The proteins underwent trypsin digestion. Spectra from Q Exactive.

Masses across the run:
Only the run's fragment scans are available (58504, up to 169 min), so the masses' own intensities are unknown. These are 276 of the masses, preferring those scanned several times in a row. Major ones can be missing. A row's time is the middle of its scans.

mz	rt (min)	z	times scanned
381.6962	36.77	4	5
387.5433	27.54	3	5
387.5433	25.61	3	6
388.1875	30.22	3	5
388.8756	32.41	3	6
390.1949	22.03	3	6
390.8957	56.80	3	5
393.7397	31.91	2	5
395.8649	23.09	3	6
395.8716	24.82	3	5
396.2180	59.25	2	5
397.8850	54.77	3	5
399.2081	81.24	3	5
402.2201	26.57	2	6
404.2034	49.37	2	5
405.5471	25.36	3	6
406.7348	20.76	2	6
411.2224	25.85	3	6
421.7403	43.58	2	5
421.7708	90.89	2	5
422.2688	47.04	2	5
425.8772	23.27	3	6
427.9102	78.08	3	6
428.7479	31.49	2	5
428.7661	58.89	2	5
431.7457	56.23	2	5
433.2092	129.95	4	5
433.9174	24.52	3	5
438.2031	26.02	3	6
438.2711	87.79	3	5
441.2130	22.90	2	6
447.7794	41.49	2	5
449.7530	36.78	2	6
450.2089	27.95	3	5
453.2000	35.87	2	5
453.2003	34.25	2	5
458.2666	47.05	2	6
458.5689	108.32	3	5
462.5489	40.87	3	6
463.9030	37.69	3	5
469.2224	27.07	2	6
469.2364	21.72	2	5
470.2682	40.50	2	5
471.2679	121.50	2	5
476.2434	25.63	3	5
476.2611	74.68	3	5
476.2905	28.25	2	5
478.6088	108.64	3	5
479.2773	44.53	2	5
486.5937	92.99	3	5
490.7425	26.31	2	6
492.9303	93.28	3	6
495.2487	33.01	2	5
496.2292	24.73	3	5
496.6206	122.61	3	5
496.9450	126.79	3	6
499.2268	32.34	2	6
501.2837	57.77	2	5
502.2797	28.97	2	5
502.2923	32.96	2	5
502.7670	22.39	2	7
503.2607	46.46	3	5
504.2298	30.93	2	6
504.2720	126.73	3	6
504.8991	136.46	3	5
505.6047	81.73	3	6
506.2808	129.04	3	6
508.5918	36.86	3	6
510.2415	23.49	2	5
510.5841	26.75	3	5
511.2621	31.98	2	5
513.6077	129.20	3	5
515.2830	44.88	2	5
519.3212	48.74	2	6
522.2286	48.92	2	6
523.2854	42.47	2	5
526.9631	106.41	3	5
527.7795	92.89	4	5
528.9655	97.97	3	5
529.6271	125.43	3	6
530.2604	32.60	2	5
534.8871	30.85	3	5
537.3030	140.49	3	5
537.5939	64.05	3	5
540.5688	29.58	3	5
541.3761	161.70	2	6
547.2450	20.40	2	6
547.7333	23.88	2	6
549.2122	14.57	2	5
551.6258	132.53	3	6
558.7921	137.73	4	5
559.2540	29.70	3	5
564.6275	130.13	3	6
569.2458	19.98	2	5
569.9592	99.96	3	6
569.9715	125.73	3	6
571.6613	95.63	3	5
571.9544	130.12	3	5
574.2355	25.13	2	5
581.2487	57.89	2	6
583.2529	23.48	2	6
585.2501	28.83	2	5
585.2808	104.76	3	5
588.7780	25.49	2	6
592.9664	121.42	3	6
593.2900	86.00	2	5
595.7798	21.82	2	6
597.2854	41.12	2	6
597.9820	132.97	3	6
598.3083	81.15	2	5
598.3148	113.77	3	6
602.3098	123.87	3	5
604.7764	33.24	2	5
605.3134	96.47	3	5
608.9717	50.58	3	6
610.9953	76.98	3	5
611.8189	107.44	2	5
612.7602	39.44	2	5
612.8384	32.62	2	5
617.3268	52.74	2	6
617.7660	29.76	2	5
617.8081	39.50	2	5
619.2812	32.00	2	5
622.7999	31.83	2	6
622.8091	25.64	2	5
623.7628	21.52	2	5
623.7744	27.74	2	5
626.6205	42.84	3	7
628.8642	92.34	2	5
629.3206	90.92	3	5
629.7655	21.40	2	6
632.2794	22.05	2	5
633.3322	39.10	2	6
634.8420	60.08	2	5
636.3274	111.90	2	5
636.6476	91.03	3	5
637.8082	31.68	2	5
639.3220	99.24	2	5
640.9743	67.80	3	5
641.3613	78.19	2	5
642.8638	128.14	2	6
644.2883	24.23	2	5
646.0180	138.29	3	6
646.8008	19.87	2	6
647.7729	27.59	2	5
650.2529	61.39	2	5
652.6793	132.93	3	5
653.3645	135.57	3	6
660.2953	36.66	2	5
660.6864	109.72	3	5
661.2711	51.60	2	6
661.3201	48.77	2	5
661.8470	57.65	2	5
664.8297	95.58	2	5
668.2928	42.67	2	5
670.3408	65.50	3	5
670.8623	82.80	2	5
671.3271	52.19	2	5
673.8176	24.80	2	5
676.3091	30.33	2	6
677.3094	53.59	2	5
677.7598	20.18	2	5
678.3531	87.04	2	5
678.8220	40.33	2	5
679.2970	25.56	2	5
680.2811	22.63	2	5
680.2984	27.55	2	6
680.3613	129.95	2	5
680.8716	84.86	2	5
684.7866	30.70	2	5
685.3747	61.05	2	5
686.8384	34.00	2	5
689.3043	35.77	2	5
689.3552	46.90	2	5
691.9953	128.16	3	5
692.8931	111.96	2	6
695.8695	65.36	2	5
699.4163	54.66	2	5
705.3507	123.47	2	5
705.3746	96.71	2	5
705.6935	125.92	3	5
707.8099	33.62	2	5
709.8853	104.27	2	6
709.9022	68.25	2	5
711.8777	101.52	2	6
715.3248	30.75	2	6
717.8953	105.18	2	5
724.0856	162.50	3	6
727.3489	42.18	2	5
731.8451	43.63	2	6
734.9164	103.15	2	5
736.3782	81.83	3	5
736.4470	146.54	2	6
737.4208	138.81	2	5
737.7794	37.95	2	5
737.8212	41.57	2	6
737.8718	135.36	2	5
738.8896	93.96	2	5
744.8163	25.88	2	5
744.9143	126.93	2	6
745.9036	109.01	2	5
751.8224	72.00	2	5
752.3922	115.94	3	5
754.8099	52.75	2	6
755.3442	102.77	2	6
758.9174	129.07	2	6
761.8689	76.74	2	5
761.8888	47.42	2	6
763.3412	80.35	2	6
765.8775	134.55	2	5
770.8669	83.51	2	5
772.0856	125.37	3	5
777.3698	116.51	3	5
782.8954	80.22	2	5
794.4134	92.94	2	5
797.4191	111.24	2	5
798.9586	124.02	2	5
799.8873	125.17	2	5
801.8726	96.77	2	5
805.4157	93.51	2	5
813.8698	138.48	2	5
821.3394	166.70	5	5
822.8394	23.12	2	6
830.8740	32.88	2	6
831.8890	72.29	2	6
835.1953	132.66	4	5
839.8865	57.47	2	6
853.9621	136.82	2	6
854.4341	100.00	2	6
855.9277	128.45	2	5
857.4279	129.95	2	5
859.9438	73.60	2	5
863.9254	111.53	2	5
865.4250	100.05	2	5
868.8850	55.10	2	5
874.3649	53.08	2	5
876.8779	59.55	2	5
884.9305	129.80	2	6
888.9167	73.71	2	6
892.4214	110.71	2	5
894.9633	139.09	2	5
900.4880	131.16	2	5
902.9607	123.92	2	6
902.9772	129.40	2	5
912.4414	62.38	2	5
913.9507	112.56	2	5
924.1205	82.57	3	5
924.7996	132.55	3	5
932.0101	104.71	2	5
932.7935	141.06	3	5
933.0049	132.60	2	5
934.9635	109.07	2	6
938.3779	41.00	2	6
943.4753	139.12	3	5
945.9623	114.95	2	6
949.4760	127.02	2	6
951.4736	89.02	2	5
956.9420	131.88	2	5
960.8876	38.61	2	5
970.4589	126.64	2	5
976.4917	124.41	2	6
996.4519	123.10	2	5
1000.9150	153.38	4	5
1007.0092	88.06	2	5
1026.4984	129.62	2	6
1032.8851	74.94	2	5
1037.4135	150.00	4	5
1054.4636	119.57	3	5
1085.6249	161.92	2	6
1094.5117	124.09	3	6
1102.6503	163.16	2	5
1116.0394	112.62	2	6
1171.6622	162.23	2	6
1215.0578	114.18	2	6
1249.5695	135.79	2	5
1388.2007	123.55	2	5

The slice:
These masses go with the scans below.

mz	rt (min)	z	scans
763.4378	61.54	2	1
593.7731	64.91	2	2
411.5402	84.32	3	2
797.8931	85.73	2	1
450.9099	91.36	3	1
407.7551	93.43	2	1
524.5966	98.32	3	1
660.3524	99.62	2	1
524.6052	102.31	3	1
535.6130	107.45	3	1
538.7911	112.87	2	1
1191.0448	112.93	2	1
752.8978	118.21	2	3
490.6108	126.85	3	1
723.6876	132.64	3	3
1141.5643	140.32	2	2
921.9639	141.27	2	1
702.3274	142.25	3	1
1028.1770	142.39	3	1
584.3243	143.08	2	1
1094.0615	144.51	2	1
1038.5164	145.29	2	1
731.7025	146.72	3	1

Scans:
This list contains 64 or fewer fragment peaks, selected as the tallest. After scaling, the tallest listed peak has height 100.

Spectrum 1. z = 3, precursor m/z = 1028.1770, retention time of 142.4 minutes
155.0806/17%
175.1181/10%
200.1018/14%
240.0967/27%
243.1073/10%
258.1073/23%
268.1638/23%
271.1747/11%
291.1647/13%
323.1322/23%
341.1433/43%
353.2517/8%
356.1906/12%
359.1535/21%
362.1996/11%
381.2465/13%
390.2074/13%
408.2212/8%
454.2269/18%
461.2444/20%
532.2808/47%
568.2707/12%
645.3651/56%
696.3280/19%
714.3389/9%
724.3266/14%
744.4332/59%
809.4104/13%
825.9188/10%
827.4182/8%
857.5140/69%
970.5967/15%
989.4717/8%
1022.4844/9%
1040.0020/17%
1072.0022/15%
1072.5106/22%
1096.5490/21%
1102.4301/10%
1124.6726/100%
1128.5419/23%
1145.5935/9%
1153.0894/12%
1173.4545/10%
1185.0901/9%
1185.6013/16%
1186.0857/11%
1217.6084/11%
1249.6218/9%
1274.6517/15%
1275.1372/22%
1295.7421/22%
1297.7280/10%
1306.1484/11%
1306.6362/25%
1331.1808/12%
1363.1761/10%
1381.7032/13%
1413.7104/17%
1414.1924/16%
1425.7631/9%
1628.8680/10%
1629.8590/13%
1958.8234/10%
What each peak is: 175.1181 y1, 390.2074 y3, 461.2444 y4, 532.2808 y5, 645.3651 y6, 744.4332 y7, 857.5140 y8, 970.5967 y9, 1124.6726 y11, 1295.7421 y13, 1628.8680 y16, 1072.0022 y20++, 1128.5419 y21++, 1185.0901 y22++, 1306.1484 y24++, 258.1073 b2, 359.1535 b3, 714.3389 b6, 827.4182 b7, 1958.8234 b17, 1040.0020 y20-CH4SO++, 1096.5490 y21-CH4SO++, 1153.0894 y22-CH4SO++, 240.0967 b2-H2O, 341.1433 b3-H2O, 454.2269 b4-H2O, 568.2707 b5-H2O, 696.3280 b6-H2O, 809.4104 b7-H2O, 155.0806 internal PG, 243.1073 internal NQ, 268.1638 internal PGI, 356.1906 internal LNQ, 381.2465 internal PGII, 1072.5106 y20++ isotope, 1185.6013 y22++ isotope, 1629.8590 y16 isotope
Candidates: {"EQTLNQILTEM(+15.99)DGFEGNPGIIVIAATNR + a sodium ion in place of a proton (+21.982 Da) (site open)": 0.90}

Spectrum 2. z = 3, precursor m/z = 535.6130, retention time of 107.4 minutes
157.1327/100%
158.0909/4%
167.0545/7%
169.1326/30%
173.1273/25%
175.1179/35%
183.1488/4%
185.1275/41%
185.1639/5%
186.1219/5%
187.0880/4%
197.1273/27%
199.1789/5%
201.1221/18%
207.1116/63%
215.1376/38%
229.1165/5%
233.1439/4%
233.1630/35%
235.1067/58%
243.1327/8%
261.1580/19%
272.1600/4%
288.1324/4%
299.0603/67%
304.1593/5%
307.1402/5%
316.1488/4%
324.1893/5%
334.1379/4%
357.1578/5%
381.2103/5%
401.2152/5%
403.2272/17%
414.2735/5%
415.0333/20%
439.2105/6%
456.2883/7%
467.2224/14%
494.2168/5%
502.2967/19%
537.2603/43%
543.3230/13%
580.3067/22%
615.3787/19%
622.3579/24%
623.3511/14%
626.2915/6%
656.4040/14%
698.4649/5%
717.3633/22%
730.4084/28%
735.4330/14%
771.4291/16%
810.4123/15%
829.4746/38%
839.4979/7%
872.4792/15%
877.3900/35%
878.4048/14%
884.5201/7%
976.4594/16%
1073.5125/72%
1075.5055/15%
What each peak is: 175.1179 y1, 304.1593 y2, 467.2224 y3, 580.3067 y4, 717.3633 y5, 877.3900 y6, 976.4594 y7, 1073.5125 y8, 537.2603 y8++, 185.1275 b2, 272.1600 b3, 158.0909 y1-NH3, 401.2152 b4-H2O, 157.1327 a2, 357.1578 internal PVC(+57.02), 494.2168 internal PVC(+57.02)H
Candidates: {"ALSFLPVC(+57.02)HIYER": 0.99}

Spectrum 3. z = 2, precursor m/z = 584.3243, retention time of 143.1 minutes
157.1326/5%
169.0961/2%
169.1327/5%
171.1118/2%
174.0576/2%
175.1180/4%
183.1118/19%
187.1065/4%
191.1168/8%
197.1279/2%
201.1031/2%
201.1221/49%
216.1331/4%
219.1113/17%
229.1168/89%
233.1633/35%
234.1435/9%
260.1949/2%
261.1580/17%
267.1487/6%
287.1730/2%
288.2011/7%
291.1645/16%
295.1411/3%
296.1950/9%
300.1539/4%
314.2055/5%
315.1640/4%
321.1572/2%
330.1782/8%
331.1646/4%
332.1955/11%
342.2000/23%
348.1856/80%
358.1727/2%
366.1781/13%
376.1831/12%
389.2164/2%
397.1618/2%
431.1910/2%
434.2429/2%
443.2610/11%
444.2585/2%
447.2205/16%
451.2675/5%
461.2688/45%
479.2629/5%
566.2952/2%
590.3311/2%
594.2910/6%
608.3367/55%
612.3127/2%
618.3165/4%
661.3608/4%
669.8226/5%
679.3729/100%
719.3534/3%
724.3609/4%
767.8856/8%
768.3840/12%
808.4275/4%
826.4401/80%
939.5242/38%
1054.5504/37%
What each peak is: none made
Candidates: not identified

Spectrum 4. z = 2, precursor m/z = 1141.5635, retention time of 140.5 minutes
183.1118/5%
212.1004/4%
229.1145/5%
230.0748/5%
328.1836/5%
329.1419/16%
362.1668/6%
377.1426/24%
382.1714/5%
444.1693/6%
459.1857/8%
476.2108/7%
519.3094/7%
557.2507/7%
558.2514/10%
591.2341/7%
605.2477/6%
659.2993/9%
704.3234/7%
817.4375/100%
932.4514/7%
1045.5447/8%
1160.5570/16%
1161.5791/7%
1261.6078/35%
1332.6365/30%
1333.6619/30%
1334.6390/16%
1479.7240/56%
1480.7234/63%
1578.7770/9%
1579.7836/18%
What each peak is: 519.3094 y5, 817.4375 y8, 932.4514 y9, 1045.5447 y10, 1160.5570 y11, 1261.6078 y12, 1479.7240 y14, 1578.7770 y15, 229.1145 b2, 328.1836 b3, 557.2507 b5, 704.3234 b6, 1332.6365 b12-H2O, 212.1004 internal PN, 230.0748 internal ND, 329.1419 internal DVN, 362.1668 internal DFV, 377.1426 internal NDF, 444.1693 internal DVND, 476.2108 internal VNDF, 1480.7234 y14 isotope
Candidates: {"LDVNDFVFATDLDPNSTSALK": 0.99}

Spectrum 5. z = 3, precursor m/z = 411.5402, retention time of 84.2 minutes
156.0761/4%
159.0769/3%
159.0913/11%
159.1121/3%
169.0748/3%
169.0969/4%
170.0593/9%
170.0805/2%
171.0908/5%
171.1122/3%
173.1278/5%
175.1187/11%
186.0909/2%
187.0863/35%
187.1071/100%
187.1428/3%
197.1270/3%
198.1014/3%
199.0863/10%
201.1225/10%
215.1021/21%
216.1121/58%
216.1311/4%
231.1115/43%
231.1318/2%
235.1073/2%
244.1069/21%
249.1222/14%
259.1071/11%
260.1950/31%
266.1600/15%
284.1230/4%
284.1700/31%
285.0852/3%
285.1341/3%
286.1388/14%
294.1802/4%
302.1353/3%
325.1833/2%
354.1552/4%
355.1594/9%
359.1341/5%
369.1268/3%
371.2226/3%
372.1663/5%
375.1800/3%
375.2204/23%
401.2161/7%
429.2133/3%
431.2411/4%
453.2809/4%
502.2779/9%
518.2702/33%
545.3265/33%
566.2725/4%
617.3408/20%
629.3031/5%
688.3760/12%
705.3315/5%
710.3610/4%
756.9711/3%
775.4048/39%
What each peak is: 284.1700 y2, 431.2411 y3, 518.2702 y4, 617.3408 y5, 688.3760 y6, 775.4048 y7, 244.1069 b2, 359.1341 b3, 266.1600 y2-H2O, 216.1121 a2, 284.1230 internal DVS-H2O, 302.1353 internal DVS, 354.1552 internal SFH-H2O, 372.1663 internal SFH, 159.0913 immonium W
Candidates: {"GWDVSAVSFHK": 0.99}

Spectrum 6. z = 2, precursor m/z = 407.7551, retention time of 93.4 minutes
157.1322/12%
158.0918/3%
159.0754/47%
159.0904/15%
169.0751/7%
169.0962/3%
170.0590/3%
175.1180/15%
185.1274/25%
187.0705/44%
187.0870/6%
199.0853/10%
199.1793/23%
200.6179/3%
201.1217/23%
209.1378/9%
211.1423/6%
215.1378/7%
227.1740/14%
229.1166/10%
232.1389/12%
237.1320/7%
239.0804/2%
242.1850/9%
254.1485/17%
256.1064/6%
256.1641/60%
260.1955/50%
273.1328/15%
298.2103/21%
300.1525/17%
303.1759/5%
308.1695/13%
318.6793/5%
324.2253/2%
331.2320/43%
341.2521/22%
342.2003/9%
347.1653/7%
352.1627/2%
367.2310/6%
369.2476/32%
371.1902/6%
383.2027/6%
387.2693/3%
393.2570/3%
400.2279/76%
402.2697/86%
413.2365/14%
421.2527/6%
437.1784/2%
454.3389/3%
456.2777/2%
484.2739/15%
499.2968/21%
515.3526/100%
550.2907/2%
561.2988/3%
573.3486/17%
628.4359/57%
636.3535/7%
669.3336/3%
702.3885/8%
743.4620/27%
What each peak is: 260.1955 y2, 331.2320 y3, 402.2697 y4, 515.3526 y5, 628.4359 y6, 743.4620 y7, 187.0705 b2, 300.1525 b3, 413.2365 b4, 484.2739 b5, 242.1850 y2-H2O, 159.0754 a2, 456.2777 a5, 157.1322 internal IA-CO, 185.1274 internal IA, 199.1793 internal II-CO, 201.1217 internal DI-CO, 227.1740 internal II, 229.1166 internal DI, 256.1641 internal IAA, 298.2103 internal IIA, 342.2003 internal DII, 369.2476 internal IIAA
Candidates: {"ADIIAALK": 0.50, "ADILAALK": 0.50}
Leucine and isoleucine cannot be told apart here.

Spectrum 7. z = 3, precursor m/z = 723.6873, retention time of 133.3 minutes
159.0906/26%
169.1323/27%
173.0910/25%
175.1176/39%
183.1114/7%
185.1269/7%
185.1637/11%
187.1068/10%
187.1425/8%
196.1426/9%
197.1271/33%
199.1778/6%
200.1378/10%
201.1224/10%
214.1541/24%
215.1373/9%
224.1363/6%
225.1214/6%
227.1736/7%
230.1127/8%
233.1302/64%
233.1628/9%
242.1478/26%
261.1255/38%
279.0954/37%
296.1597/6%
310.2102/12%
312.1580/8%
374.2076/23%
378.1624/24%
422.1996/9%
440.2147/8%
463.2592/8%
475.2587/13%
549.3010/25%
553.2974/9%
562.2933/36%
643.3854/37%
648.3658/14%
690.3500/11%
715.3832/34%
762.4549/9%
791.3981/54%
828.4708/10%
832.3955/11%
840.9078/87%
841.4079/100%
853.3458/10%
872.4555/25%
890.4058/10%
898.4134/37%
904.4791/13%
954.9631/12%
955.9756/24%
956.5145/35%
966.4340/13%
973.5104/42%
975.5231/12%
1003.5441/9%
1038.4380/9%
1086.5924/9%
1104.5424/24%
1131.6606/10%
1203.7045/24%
What each peak is: 175.1176 y1, 643.3854 y6, 872.4555 y8, 973.5104 y9, 1104.5424 y10, 898.4134 y17++, 954.9631 y18++, 261.1255 b2, 374.2076 b3, 853.3458 b8, 966.4340 b9, 197.1271 b2-CH4SO, 310.2102 b3-CH4SO, 233.1302 a2
Candidates: {"M(+15.99)LLDPMGGIVMTNDGNAILR + a sodium ion in place of a proton (+21.982 Da) (site open)": 0.40}

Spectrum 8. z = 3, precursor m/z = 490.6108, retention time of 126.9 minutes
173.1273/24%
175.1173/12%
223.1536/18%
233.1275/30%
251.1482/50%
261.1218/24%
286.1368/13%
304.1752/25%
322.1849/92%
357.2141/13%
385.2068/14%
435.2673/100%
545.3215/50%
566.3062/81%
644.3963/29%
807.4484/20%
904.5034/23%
What each peak is: 545.3215 y5, 644.3963 y6, 807.4484 y7, 904.5034 y8, 251.1482 b2, 322.1849 b3, 435.2673 b4, 566.3062 b5, 304.1752 b3-H2O, 223.1536 a2, 233.1275 internal PY-CO, 261.1218 internal PY, 286.1368 internal GDL, 385.2068 internal VGDL
Candidates: {"HIAIMPYVGDLLK": 0.99}

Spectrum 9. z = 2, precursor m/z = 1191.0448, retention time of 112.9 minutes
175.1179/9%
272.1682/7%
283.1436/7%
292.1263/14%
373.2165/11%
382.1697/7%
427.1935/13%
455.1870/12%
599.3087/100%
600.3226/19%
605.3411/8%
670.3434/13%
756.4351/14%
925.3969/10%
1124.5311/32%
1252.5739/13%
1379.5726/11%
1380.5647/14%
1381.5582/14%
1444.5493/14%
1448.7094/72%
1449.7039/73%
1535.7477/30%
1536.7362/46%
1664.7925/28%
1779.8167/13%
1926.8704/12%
What each peak is: 175.1179 y1, 272.1682 y2, 373.2165 y3, 599.3087 y5, 670.3434 y6, 1124.5311 y10, 1252.5739 y11, 1448.7094 y13, 1535.7477 y14, 1664.7925 y15, 1779.8167 y16, 1926.8704 y17, 292.1263 b3, 455.1870 b4, 427.1935 a4, 382.1697 internal YFA, 1449.7039 y13 isotope
Candidates: {"AGYYFDESPVQSGYFAPETPR": 0.99}

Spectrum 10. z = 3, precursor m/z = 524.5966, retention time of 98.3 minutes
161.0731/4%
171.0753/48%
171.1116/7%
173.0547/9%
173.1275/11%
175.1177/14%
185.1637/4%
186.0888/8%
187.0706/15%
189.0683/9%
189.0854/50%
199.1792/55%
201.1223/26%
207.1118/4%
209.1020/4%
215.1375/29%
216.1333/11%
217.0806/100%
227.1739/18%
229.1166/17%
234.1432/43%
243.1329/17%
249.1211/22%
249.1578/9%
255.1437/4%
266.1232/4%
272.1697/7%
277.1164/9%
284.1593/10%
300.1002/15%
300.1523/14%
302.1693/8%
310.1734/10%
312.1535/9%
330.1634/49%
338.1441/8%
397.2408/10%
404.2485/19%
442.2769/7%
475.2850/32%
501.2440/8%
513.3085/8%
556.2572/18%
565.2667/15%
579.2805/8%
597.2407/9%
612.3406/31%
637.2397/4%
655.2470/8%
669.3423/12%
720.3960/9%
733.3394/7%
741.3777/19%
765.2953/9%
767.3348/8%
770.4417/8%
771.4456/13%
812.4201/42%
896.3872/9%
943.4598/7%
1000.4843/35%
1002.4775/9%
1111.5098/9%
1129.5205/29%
What each peak is: 234.1432 y2, 404.2485 y4, 475.2850 y5, 612.3406 y6, 741.3777 y7, 812.4201 y8, 943.4598 y9, 1000.4843 y10, 1129.5205 y11, 565.2667 y11++, 217.0806 b2, 330.1634 b3, 216.1333 y2-H2O, 1111.5098 y11-H2O, 556.2572 y11-H2O++, 669.3423 y13-H2O++, 312.1535 b3-H2O, 189.0854 a2, 302.1693 a3, 161.0731 internal GM-CO, 171.1116 internal GI, 173.1275 internal IS-CO, 187.0706 internal EG, 189.0683 internal GM, 199.1792 internal LI-CO, 201.1223 internal IS, 209.1020 internal HA, 215.1375 internal IE-CO, 227.1739 internal LI, 229.1166 internal DL, 243.1329 internal IE, 266.1232 internal HAG, 300.1523 internal IEG, 338.1441 internal AEH
Candidates: {"TDLIEGMAEHAGISK": 0.99}

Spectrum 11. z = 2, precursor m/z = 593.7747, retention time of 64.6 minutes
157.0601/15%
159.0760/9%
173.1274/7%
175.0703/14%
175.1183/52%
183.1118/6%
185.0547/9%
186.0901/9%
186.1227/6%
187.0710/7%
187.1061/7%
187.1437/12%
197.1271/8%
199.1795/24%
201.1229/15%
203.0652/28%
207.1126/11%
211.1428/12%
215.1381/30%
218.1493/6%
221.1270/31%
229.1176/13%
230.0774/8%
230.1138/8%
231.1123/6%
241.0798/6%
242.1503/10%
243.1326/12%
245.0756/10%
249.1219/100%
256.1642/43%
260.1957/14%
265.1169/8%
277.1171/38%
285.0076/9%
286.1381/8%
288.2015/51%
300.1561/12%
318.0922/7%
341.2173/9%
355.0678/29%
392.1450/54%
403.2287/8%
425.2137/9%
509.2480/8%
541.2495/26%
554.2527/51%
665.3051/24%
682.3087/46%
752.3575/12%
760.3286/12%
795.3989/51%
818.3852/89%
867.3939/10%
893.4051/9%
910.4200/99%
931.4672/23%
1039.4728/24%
What each peak is: none made
Candidates: no confident match

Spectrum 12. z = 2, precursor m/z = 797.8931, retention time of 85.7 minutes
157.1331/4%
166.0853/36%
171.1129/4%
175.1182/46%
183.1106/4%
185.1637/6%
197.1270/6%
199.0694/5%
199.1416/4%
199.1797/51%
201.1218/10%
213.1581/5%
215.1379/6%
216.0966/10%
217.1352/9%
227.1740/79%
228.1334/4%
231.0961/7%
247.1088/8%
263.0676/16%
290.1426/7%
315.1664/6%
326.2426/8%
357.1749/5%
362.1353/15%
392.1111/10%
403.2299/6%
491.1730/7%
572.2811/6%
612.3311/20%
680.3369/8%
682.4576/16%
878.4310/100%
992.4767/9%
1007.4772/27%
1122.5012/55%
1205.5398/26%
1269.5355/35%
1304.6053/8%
What each peak is: 175.1182 y1, 290.1426 y2, 403.2299 y3, 680.3369 y5, 878.4310 y7, 1007.4772 y8, 1122.5012 y9, 1269.5355 y10, 227.1740 b2, 326.2426 b3, 1205.5398 y10-CH4SO, 1304.6053 y11-CH4SO, 199.1797 a2, 185.1637 internal LV-CO, 213.1581 internal LV, 216.0966 internal TN, 247.1088 internal VM(+15.99), 263.0676 internal M(+15.99)D, 362.1353 internal VM(+15.99)D, 392.1111 internal M(+15.99)DE
Candidates: {"ILVM(+15.99)DEPTNYLDR": 0.99}

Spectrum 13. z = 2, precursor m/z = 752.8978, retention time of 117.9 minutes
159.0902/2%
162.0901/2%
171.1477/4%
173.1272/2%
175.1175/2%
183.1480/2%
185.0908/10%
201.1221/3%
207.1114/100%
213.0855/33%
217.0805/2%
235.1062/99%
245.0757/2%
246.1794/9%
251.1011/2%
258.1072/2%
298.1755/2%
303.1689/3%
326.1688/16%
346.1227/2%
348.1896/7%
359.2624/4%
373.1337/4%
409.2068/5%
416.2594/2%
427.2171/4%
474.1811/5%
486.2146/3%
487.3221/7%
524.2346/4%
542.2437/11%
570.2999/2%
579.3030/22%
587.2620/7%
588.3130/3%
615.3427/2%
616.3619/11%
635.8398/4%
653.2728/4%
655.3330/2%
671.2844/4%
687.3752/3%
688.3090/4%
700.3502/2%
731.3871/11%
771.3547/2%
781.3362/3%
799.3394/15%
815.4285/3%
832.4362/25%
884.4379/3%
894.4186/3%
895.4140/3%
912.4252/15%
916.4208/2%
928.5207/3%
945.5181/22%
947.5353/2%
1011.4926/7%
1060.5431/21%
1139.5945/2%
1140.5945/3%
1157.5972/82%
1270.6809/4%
What each peak is: 246.1794 y2, 359.2624 y3, 487.3221 y4, 616.3619 y5, 731.3871 y6, 832.4362 y7, 945.5181 y8, 1060.5431 y9, 1157.5972 y10, 579.3030 y10++, 1270.6809 y11, 635.8398 y11++, 235.1062 b2, 348.1896 b3, 1139.5945 y10-H2O, 570.2999 y10-H2O++, 207.1114 a2, 185.0908 internal PD-CO, 213.0855 internal PD, 217.0805 internal TD, 245.0757 internal DE, 258.1072 internal EQ, 326.1688 internal LPD, 346.1227 internal TDE, 373.1337 internal DEQ, 427.2171 internal PDLT, 474.1811 internal TDEQ, 486.2146 internal DEQI, 542.2437 internal PDLTD, 671.2844 internal PDLTDE, 1140.5945 y10-H2O isotope
Candidates: {"SFLPDLTDEQIVK": 0.99}

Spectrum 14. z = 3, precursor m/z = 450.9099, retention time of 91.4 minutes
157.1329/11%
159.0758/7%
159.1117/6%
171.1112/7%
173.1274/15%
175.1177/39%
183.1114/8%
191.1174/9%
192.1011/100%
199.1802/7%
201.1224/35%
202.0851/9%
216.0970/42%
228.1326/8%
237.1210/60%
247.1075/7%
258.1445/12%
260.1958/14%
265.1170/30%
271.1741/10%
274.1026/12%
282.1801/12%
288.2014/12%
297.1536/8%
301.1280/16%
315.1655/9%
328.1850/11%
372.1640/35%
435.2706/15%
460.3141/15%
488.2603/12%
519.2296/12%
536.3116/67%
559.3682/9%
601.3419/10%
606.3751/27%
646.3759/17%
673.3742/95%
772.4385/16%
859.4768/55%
What each peak is: 175.1177 y1, 288.2014 y2, 435.2706 y3, 536.3116 y4, 673.3742 y5, 772.4385 y6, 859.4768 y7, 265.1170 b2, 271.1741 y2-NH3, 328.1850 y5-H2O++, 247.1075 b2-H2O, 237.1210 a2, 159.0758 internal TG, 171.1112 internal GL, 173.1274 internal LS-CO, 183.1114 internal LS-H2O, 201.1224 internal LS, 216.0970 internal TGG, 228.1326 internal GGL, 258.1445 internal GLS, 315.1655 internal GGLS
Candidates: {"YTGGLSVHTFLR": 0.99}

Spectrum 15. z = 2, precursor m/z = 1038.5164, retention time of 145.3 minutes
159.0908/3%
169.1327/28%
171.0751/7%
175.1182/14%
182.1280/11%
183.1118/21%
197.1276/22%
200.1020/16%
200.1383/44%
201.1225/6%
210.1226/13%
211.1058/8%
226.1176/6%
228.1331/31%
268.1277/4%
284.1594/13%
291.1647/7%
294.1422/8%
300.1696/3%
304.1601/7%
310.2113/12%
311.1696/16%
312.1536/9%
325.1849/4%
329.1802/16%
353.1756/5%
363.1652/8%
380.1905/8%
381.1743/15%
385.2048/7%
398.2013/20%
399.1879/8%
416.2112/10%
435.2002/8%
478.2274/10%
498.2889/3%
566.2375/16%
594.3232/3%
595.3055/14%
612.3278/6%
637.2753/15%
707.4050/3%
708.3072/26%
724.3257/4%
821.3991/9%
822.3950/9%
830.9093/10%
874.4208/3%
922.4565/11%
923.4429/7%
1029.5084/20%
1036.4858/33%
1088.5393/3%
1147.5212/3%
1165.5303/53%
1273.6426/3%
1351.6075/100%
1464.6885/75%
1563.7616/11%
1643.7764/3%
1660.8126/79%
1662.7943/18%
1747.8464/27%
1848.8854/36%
What each peak is: none made
Candidates: unassigned

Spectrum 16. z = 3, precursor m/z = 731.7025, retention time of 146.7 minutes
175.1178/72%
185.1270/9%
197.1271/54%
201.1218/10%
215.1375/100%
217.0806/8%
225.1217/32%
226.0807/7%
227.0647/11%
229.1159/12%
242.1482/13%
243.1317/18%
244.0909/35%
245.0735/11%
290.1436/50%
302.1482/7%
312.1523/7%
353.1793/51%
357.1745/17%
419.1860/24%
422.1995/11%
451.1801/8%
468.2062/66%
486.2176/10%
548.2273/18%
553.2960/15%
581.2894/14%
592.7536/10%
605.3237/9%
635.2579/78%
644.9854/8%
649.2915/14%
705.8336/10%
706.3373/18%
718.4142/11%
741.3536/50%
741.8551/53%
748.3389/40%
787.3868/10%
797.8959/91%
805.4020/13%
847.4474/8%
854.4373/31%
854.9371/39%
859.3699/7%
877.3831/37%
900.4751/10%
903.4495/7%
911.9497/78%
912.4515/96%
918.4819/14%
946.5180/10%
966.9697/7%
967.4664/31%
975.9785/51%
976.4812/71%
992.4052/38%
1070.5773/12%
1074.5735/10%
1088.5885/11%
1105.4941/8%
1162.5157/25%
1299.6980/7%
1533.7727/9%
What each peak is: none made
Candidates: unassigned

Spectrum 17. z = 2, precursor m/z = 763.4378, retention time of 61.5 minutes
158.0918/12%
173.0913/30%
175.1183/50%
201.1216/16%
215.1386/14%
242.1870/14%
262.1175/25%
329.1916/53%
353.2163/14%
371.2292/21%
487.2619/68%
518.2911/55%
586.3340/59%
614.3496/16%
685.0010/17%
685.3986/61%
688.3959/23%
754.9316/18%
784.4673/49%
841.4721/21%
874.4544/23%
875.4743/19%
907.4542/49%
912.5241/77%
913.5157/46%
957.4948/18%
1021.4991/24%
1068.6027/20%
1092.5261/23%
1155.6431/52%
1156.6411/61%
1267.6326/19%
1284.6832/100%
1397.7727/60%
What each peak is: 175.1183 y1, 329.1916 y3, 487.2619 y5, 586.3340 y6, 685.3986 y7, 784.4673 y8, 912.5241 y9, 158.0918 y1-NH3
Candidates: {"KVEAGQQVVVGTPGR selected as M+1": 0.90}

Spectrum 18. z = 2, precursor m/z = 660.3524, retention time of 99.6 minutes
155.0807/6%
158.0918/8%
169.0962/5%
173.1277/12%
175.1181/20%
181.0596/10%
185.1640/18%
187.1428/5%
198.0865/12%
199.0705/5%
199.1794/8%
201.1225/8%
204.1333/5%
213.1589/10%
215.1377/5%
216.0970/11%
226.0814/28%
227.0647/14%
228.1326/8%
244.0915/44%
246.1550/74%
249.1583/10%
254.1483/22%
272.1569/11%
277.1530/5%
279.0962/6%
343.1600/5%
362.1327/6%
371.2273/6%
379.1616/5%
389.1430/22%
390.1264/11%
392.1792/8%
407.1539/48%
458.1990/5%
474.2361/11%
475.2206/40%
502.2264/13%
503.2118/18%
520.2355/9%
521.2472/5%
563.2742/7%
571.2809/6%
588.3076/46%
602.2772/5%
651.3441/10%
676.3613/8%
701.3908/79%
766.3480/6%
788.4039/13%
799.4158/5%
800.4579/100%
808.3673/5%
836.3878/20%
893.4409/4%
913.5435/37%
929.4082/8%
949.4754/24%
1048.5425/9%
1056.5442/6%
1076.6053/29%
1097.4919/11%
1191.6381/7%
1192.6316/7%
What each peak is: 175.1181 y1, 563.2742 y5, 676.3613 y6, 836.3878 y7, 949.4754 y8, 1048.5425 y9, 272.1569 b3, 371.2273 b4, 158.0918 y1-NH3, 254.1483 b3-H2O, 651.3441 precursor-H2O++
Candidates: {"ASLVLC(+57.02)LTETGR": 0.90}

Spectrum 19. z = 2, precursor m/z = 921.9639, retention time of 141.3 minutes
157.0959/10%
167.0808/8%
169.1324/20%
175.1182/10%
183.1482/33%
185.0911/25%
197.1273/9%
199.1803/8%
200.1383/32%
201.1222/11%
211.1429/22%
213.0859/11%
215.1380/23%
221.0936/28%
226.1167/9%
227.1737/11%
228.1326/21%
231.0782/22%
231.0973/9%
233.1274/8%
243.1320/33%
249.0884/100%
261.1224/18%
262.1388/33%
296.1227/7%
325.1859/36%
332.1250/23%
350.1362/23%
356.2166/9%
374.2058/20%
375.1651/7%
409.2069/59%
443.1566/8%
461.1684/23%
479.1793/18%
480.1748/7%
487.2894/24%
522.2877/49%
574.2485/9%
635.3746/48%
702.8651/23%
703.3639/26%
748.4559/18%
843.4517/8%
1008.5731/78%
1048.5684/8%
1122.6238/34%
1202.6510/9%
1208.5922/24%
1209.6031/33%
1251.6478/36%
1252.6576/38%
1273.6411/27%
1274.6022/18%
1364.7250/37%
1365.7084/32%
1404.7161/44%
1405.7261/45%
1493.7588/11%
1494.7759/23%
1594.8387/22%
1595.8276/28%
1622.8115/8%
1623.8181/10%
What each peak is: 262.1388 y2, 409.2069 y3, 522.2877 y4, 635.3746 y5, 748.4559 y6, 1008.5731 y8, 1122.6238 y9, 1251.6478 y10, 1364.7250 y11, 1493.7588 y12, 1594.8387 y13, 249.0884 b2, 350.1362 b3, 479.1793 b4, 185.0911 b2-CH4SO, 231.0782 b2-H2O, 332.1250 b3-H2O, 461.1684 b4-H2O, 574.2485 b5-H2O, 221.0936 a2, 199.1803 internal IL-CO, 213.0859 internal TE-H2O, 215.1380 internal EL-CO, 227.1737 internal IL, 231.0973 internal TE, 233.1274 internal PY-CO, 243.1320 internal EL, 261.1224 internal PY, 374.2058 internal PYI, 375.1651 internal NPY, 487.2894 internal PYIL, 1252.6576 y10 isotope
Candidates: {"M(+15.99)TTELENPYILLFDK": 0.99}

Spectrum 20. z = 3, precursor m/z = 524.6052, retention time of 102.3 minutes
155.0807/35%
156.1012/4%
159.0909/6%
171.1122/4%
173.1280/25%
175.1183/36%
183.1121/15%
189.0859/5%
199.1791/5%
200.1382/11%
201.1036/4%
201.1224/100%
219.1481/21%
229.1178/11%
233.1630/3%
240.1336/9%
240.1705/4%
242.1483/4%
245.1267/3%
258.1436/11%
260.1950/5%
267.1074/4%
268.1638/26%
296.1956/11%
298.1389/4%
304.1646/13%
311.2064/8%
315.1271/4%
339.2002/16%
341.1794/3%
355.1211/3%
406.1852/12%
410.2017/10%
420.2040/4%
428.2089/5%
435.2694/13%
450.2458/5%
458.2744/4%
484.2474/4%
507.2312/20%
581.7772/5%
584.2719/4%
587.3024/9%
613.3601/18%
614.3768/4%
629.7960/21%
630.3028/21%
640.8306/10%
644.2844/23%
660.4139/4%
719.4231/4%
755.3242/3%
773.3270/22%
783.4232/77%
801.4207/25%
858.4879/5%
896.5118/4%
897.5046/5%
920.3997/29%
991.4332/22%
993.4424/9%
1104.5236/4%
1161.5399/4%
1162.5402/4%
What each peak is: 175.1183 y1, 406.1852 y3, 507.2312 y4, 644.2844 y5, 773.3270 y6, 920.3997 y7, 991.4332 y8, 1104.5236 y9, 1161.5399 y10, 629.7960 y11++, 420.2040 y11+++, 201.1224 b2, 755.3242 y6-H2O, 183.1121 b2-H2O, 296.1956 b3-H2O, 173.1280 a2, 155.0807 internal PG, 171.1122 internal GL, 242.1483 internal GLA, 267.1074 internal EH, 268.1638 internal LPG, 339.2002 internal PGLA, 630.3028 y11++ isotope, 1162.5402 y10 isotope
Candidates: {"ISLPGLAFEHTAC(+57.02)R": 0.50, "LSLPGLAFEHTAC(+57.02)R": 0.50}
Leucine and isoleucine cannot be told apart here.

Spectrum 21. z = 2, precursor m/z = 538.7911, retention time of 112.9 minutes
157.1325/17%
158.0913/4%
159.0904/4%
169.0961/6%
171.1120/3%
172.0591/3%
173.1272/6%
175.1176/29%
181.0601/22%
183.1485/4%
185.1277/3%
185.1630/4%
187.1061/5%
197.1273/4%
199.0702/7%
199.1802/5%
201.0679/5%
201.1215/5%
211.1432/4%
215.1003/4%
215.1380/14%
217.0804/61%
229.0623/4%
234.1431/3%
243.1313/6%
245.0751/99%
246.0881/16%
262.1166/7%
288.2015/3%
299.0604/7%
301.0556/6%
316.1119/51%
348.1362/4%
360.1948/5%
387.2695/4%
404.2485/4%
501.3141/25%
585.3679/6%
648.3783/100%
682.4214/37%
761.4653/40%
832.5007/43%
What each peak is: 175.1176 y1, 288.2015 y2, 387.2695 y3, 501.3141 y4, 648.3783 y5, 761.4653 y6, 832.5007 y7, 245.0751 b2, 316.1119 b3, 158.0913 y1-NH3, 217.0804 a2, 157.1325 internal AI-CO, 185.1277 internal AI, 262.1166 internal FN
Candidates: {"DEAIFNVLR": 0.99}

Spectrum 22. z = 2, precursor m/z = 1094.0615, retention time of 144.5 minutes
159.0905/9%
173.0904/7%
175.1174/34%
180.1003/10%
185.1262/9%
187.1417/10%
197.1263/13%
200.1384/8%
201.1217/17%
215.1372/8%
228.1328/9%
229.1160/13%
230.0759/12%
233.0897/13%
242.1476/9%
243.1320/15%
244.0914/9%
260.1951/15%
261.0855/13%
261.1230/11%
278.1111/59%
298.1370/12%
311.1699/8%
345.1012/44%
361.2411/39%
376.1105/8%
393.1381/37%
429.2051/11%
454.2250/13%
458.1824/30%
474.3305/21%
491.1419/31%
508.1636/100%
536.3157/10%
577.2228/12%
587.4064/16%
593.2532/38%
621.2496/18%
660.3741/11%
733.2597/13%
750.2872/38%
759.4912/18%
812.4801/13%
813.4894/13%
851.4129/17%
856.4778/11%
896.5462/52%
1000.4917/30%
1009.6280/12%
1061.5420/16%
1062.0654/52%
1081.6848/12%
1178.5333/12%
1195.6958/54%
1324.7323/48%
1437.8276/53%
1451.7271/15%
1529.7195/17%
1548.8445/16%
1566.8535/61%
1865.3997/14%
What each peak is: 260.1951 y2, 361.2411 y3, 474.3305 y4, 587.4064 y5, 759.4912 y7, 896.5462 y8, 1009.6280 y9, 1195.6958 y11, 1324.7323 y12, 1437.8276 y13, 1566.8535 y14, 278.1111 b2, 393.1381 b3, 508.1636 b4, 621.2496 b5, 750.2872 b6, 1548.8445 y14-H2O, 261.0855 b2-NH3, 376.1105 b3-NH3, 491.1419 b4-NH3, 733.2597 b6-NH3, 593.2532 a5, 173.0904 internal TA, 185.1262 internal AI, 187.1417 internal LT-CO, 197.1263 internal LT-H2O, 201.1217 internal DI-CO, 215.1372 internal LT, 229.1160 internal DI, 230.0759 internal ND, 243.1320 internal IE, 345.1012 internal NDD, 458.1824 internal NDDI
Candidates: {"YNDDIELEDAIHTAILTLK": 0.99}

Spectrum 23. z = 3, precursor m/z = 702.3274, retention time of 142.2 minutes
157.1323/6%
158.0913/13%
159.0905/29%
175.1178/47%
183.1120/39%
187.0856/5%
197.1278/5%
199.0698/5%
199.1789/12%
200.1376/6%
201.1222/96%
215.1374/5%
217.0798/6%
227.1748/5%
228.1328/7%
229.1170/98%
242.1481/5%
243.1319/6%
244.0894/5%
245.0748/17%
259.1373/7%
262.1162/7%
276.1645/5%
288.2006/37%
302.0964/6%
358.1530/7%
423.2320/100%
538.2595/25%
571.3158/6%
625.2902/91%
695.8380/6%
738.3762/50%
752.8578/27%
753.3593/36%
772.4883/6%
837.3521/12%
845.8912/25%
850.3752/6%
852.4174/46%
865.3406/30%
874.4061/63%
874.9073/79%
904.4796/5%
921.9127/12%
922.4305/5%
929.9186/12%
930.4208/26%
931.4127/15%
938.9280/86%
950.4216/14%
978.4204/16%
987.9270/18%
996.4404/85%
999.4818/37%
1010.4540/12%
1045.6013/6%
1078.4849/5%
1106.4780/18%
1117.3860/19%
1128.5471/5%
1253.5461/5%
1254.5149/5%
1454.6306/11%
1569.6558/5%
What each peak is: none made
Candidates: none found

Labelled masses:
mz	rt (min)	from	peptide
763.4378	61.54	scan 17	KVEAGQQVVVGTPGR selected as M+1
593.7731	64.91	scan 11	not assigned
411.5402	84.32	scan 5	GWDVSAVSFHK
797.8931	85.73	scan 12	ILVM(+15.99)DEPTNYLDR
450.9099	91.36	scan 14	YTGGLSVHTFLR
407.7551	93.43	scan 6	ADIIAALK (I or L uncertain)
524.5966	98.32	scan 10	TDLIEGMAEHAGISK
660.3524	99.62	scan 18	ASLVLC(+57.02)LTETGR
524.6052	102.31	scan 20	ISLPGLAFEHTAC(+57.02)R (I or L uncertain)
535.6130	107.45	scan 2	ALSFLPVC(+57.02)HIYER
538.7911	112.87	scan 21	DEAIFNVLR
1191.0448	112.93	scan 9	AGYYFDESPVQSGYFAPETPR
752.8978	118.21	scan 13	SFLPDLTDEQIVK
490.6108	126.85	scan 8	HIAIMPYVGDLLK
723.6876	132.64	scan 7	M(+15.99)LLDPMGGIVMTNDGNAILR with a sodium ion in place of a proton (+21.982 Da) (unlocalised) (only a guess)
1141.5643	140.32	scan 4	LDVNDFVFATDLDPNSTSALK
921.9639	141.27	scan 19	M(+15.99)TTELENPYILLFDK
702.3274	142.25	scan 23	not assigned
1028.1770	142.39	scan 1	EQTLNQILTEM(+15.99)DGFEGNPGIIVIAATNR with a sodium ion in place of a proton (+21.982 Da) (unlocalised)
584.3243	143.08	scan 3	not assigned
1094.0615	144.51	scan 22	YNDDIELEDAIHTAILTLK
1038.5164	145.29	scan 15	not assigned
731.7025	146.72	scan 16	not assigned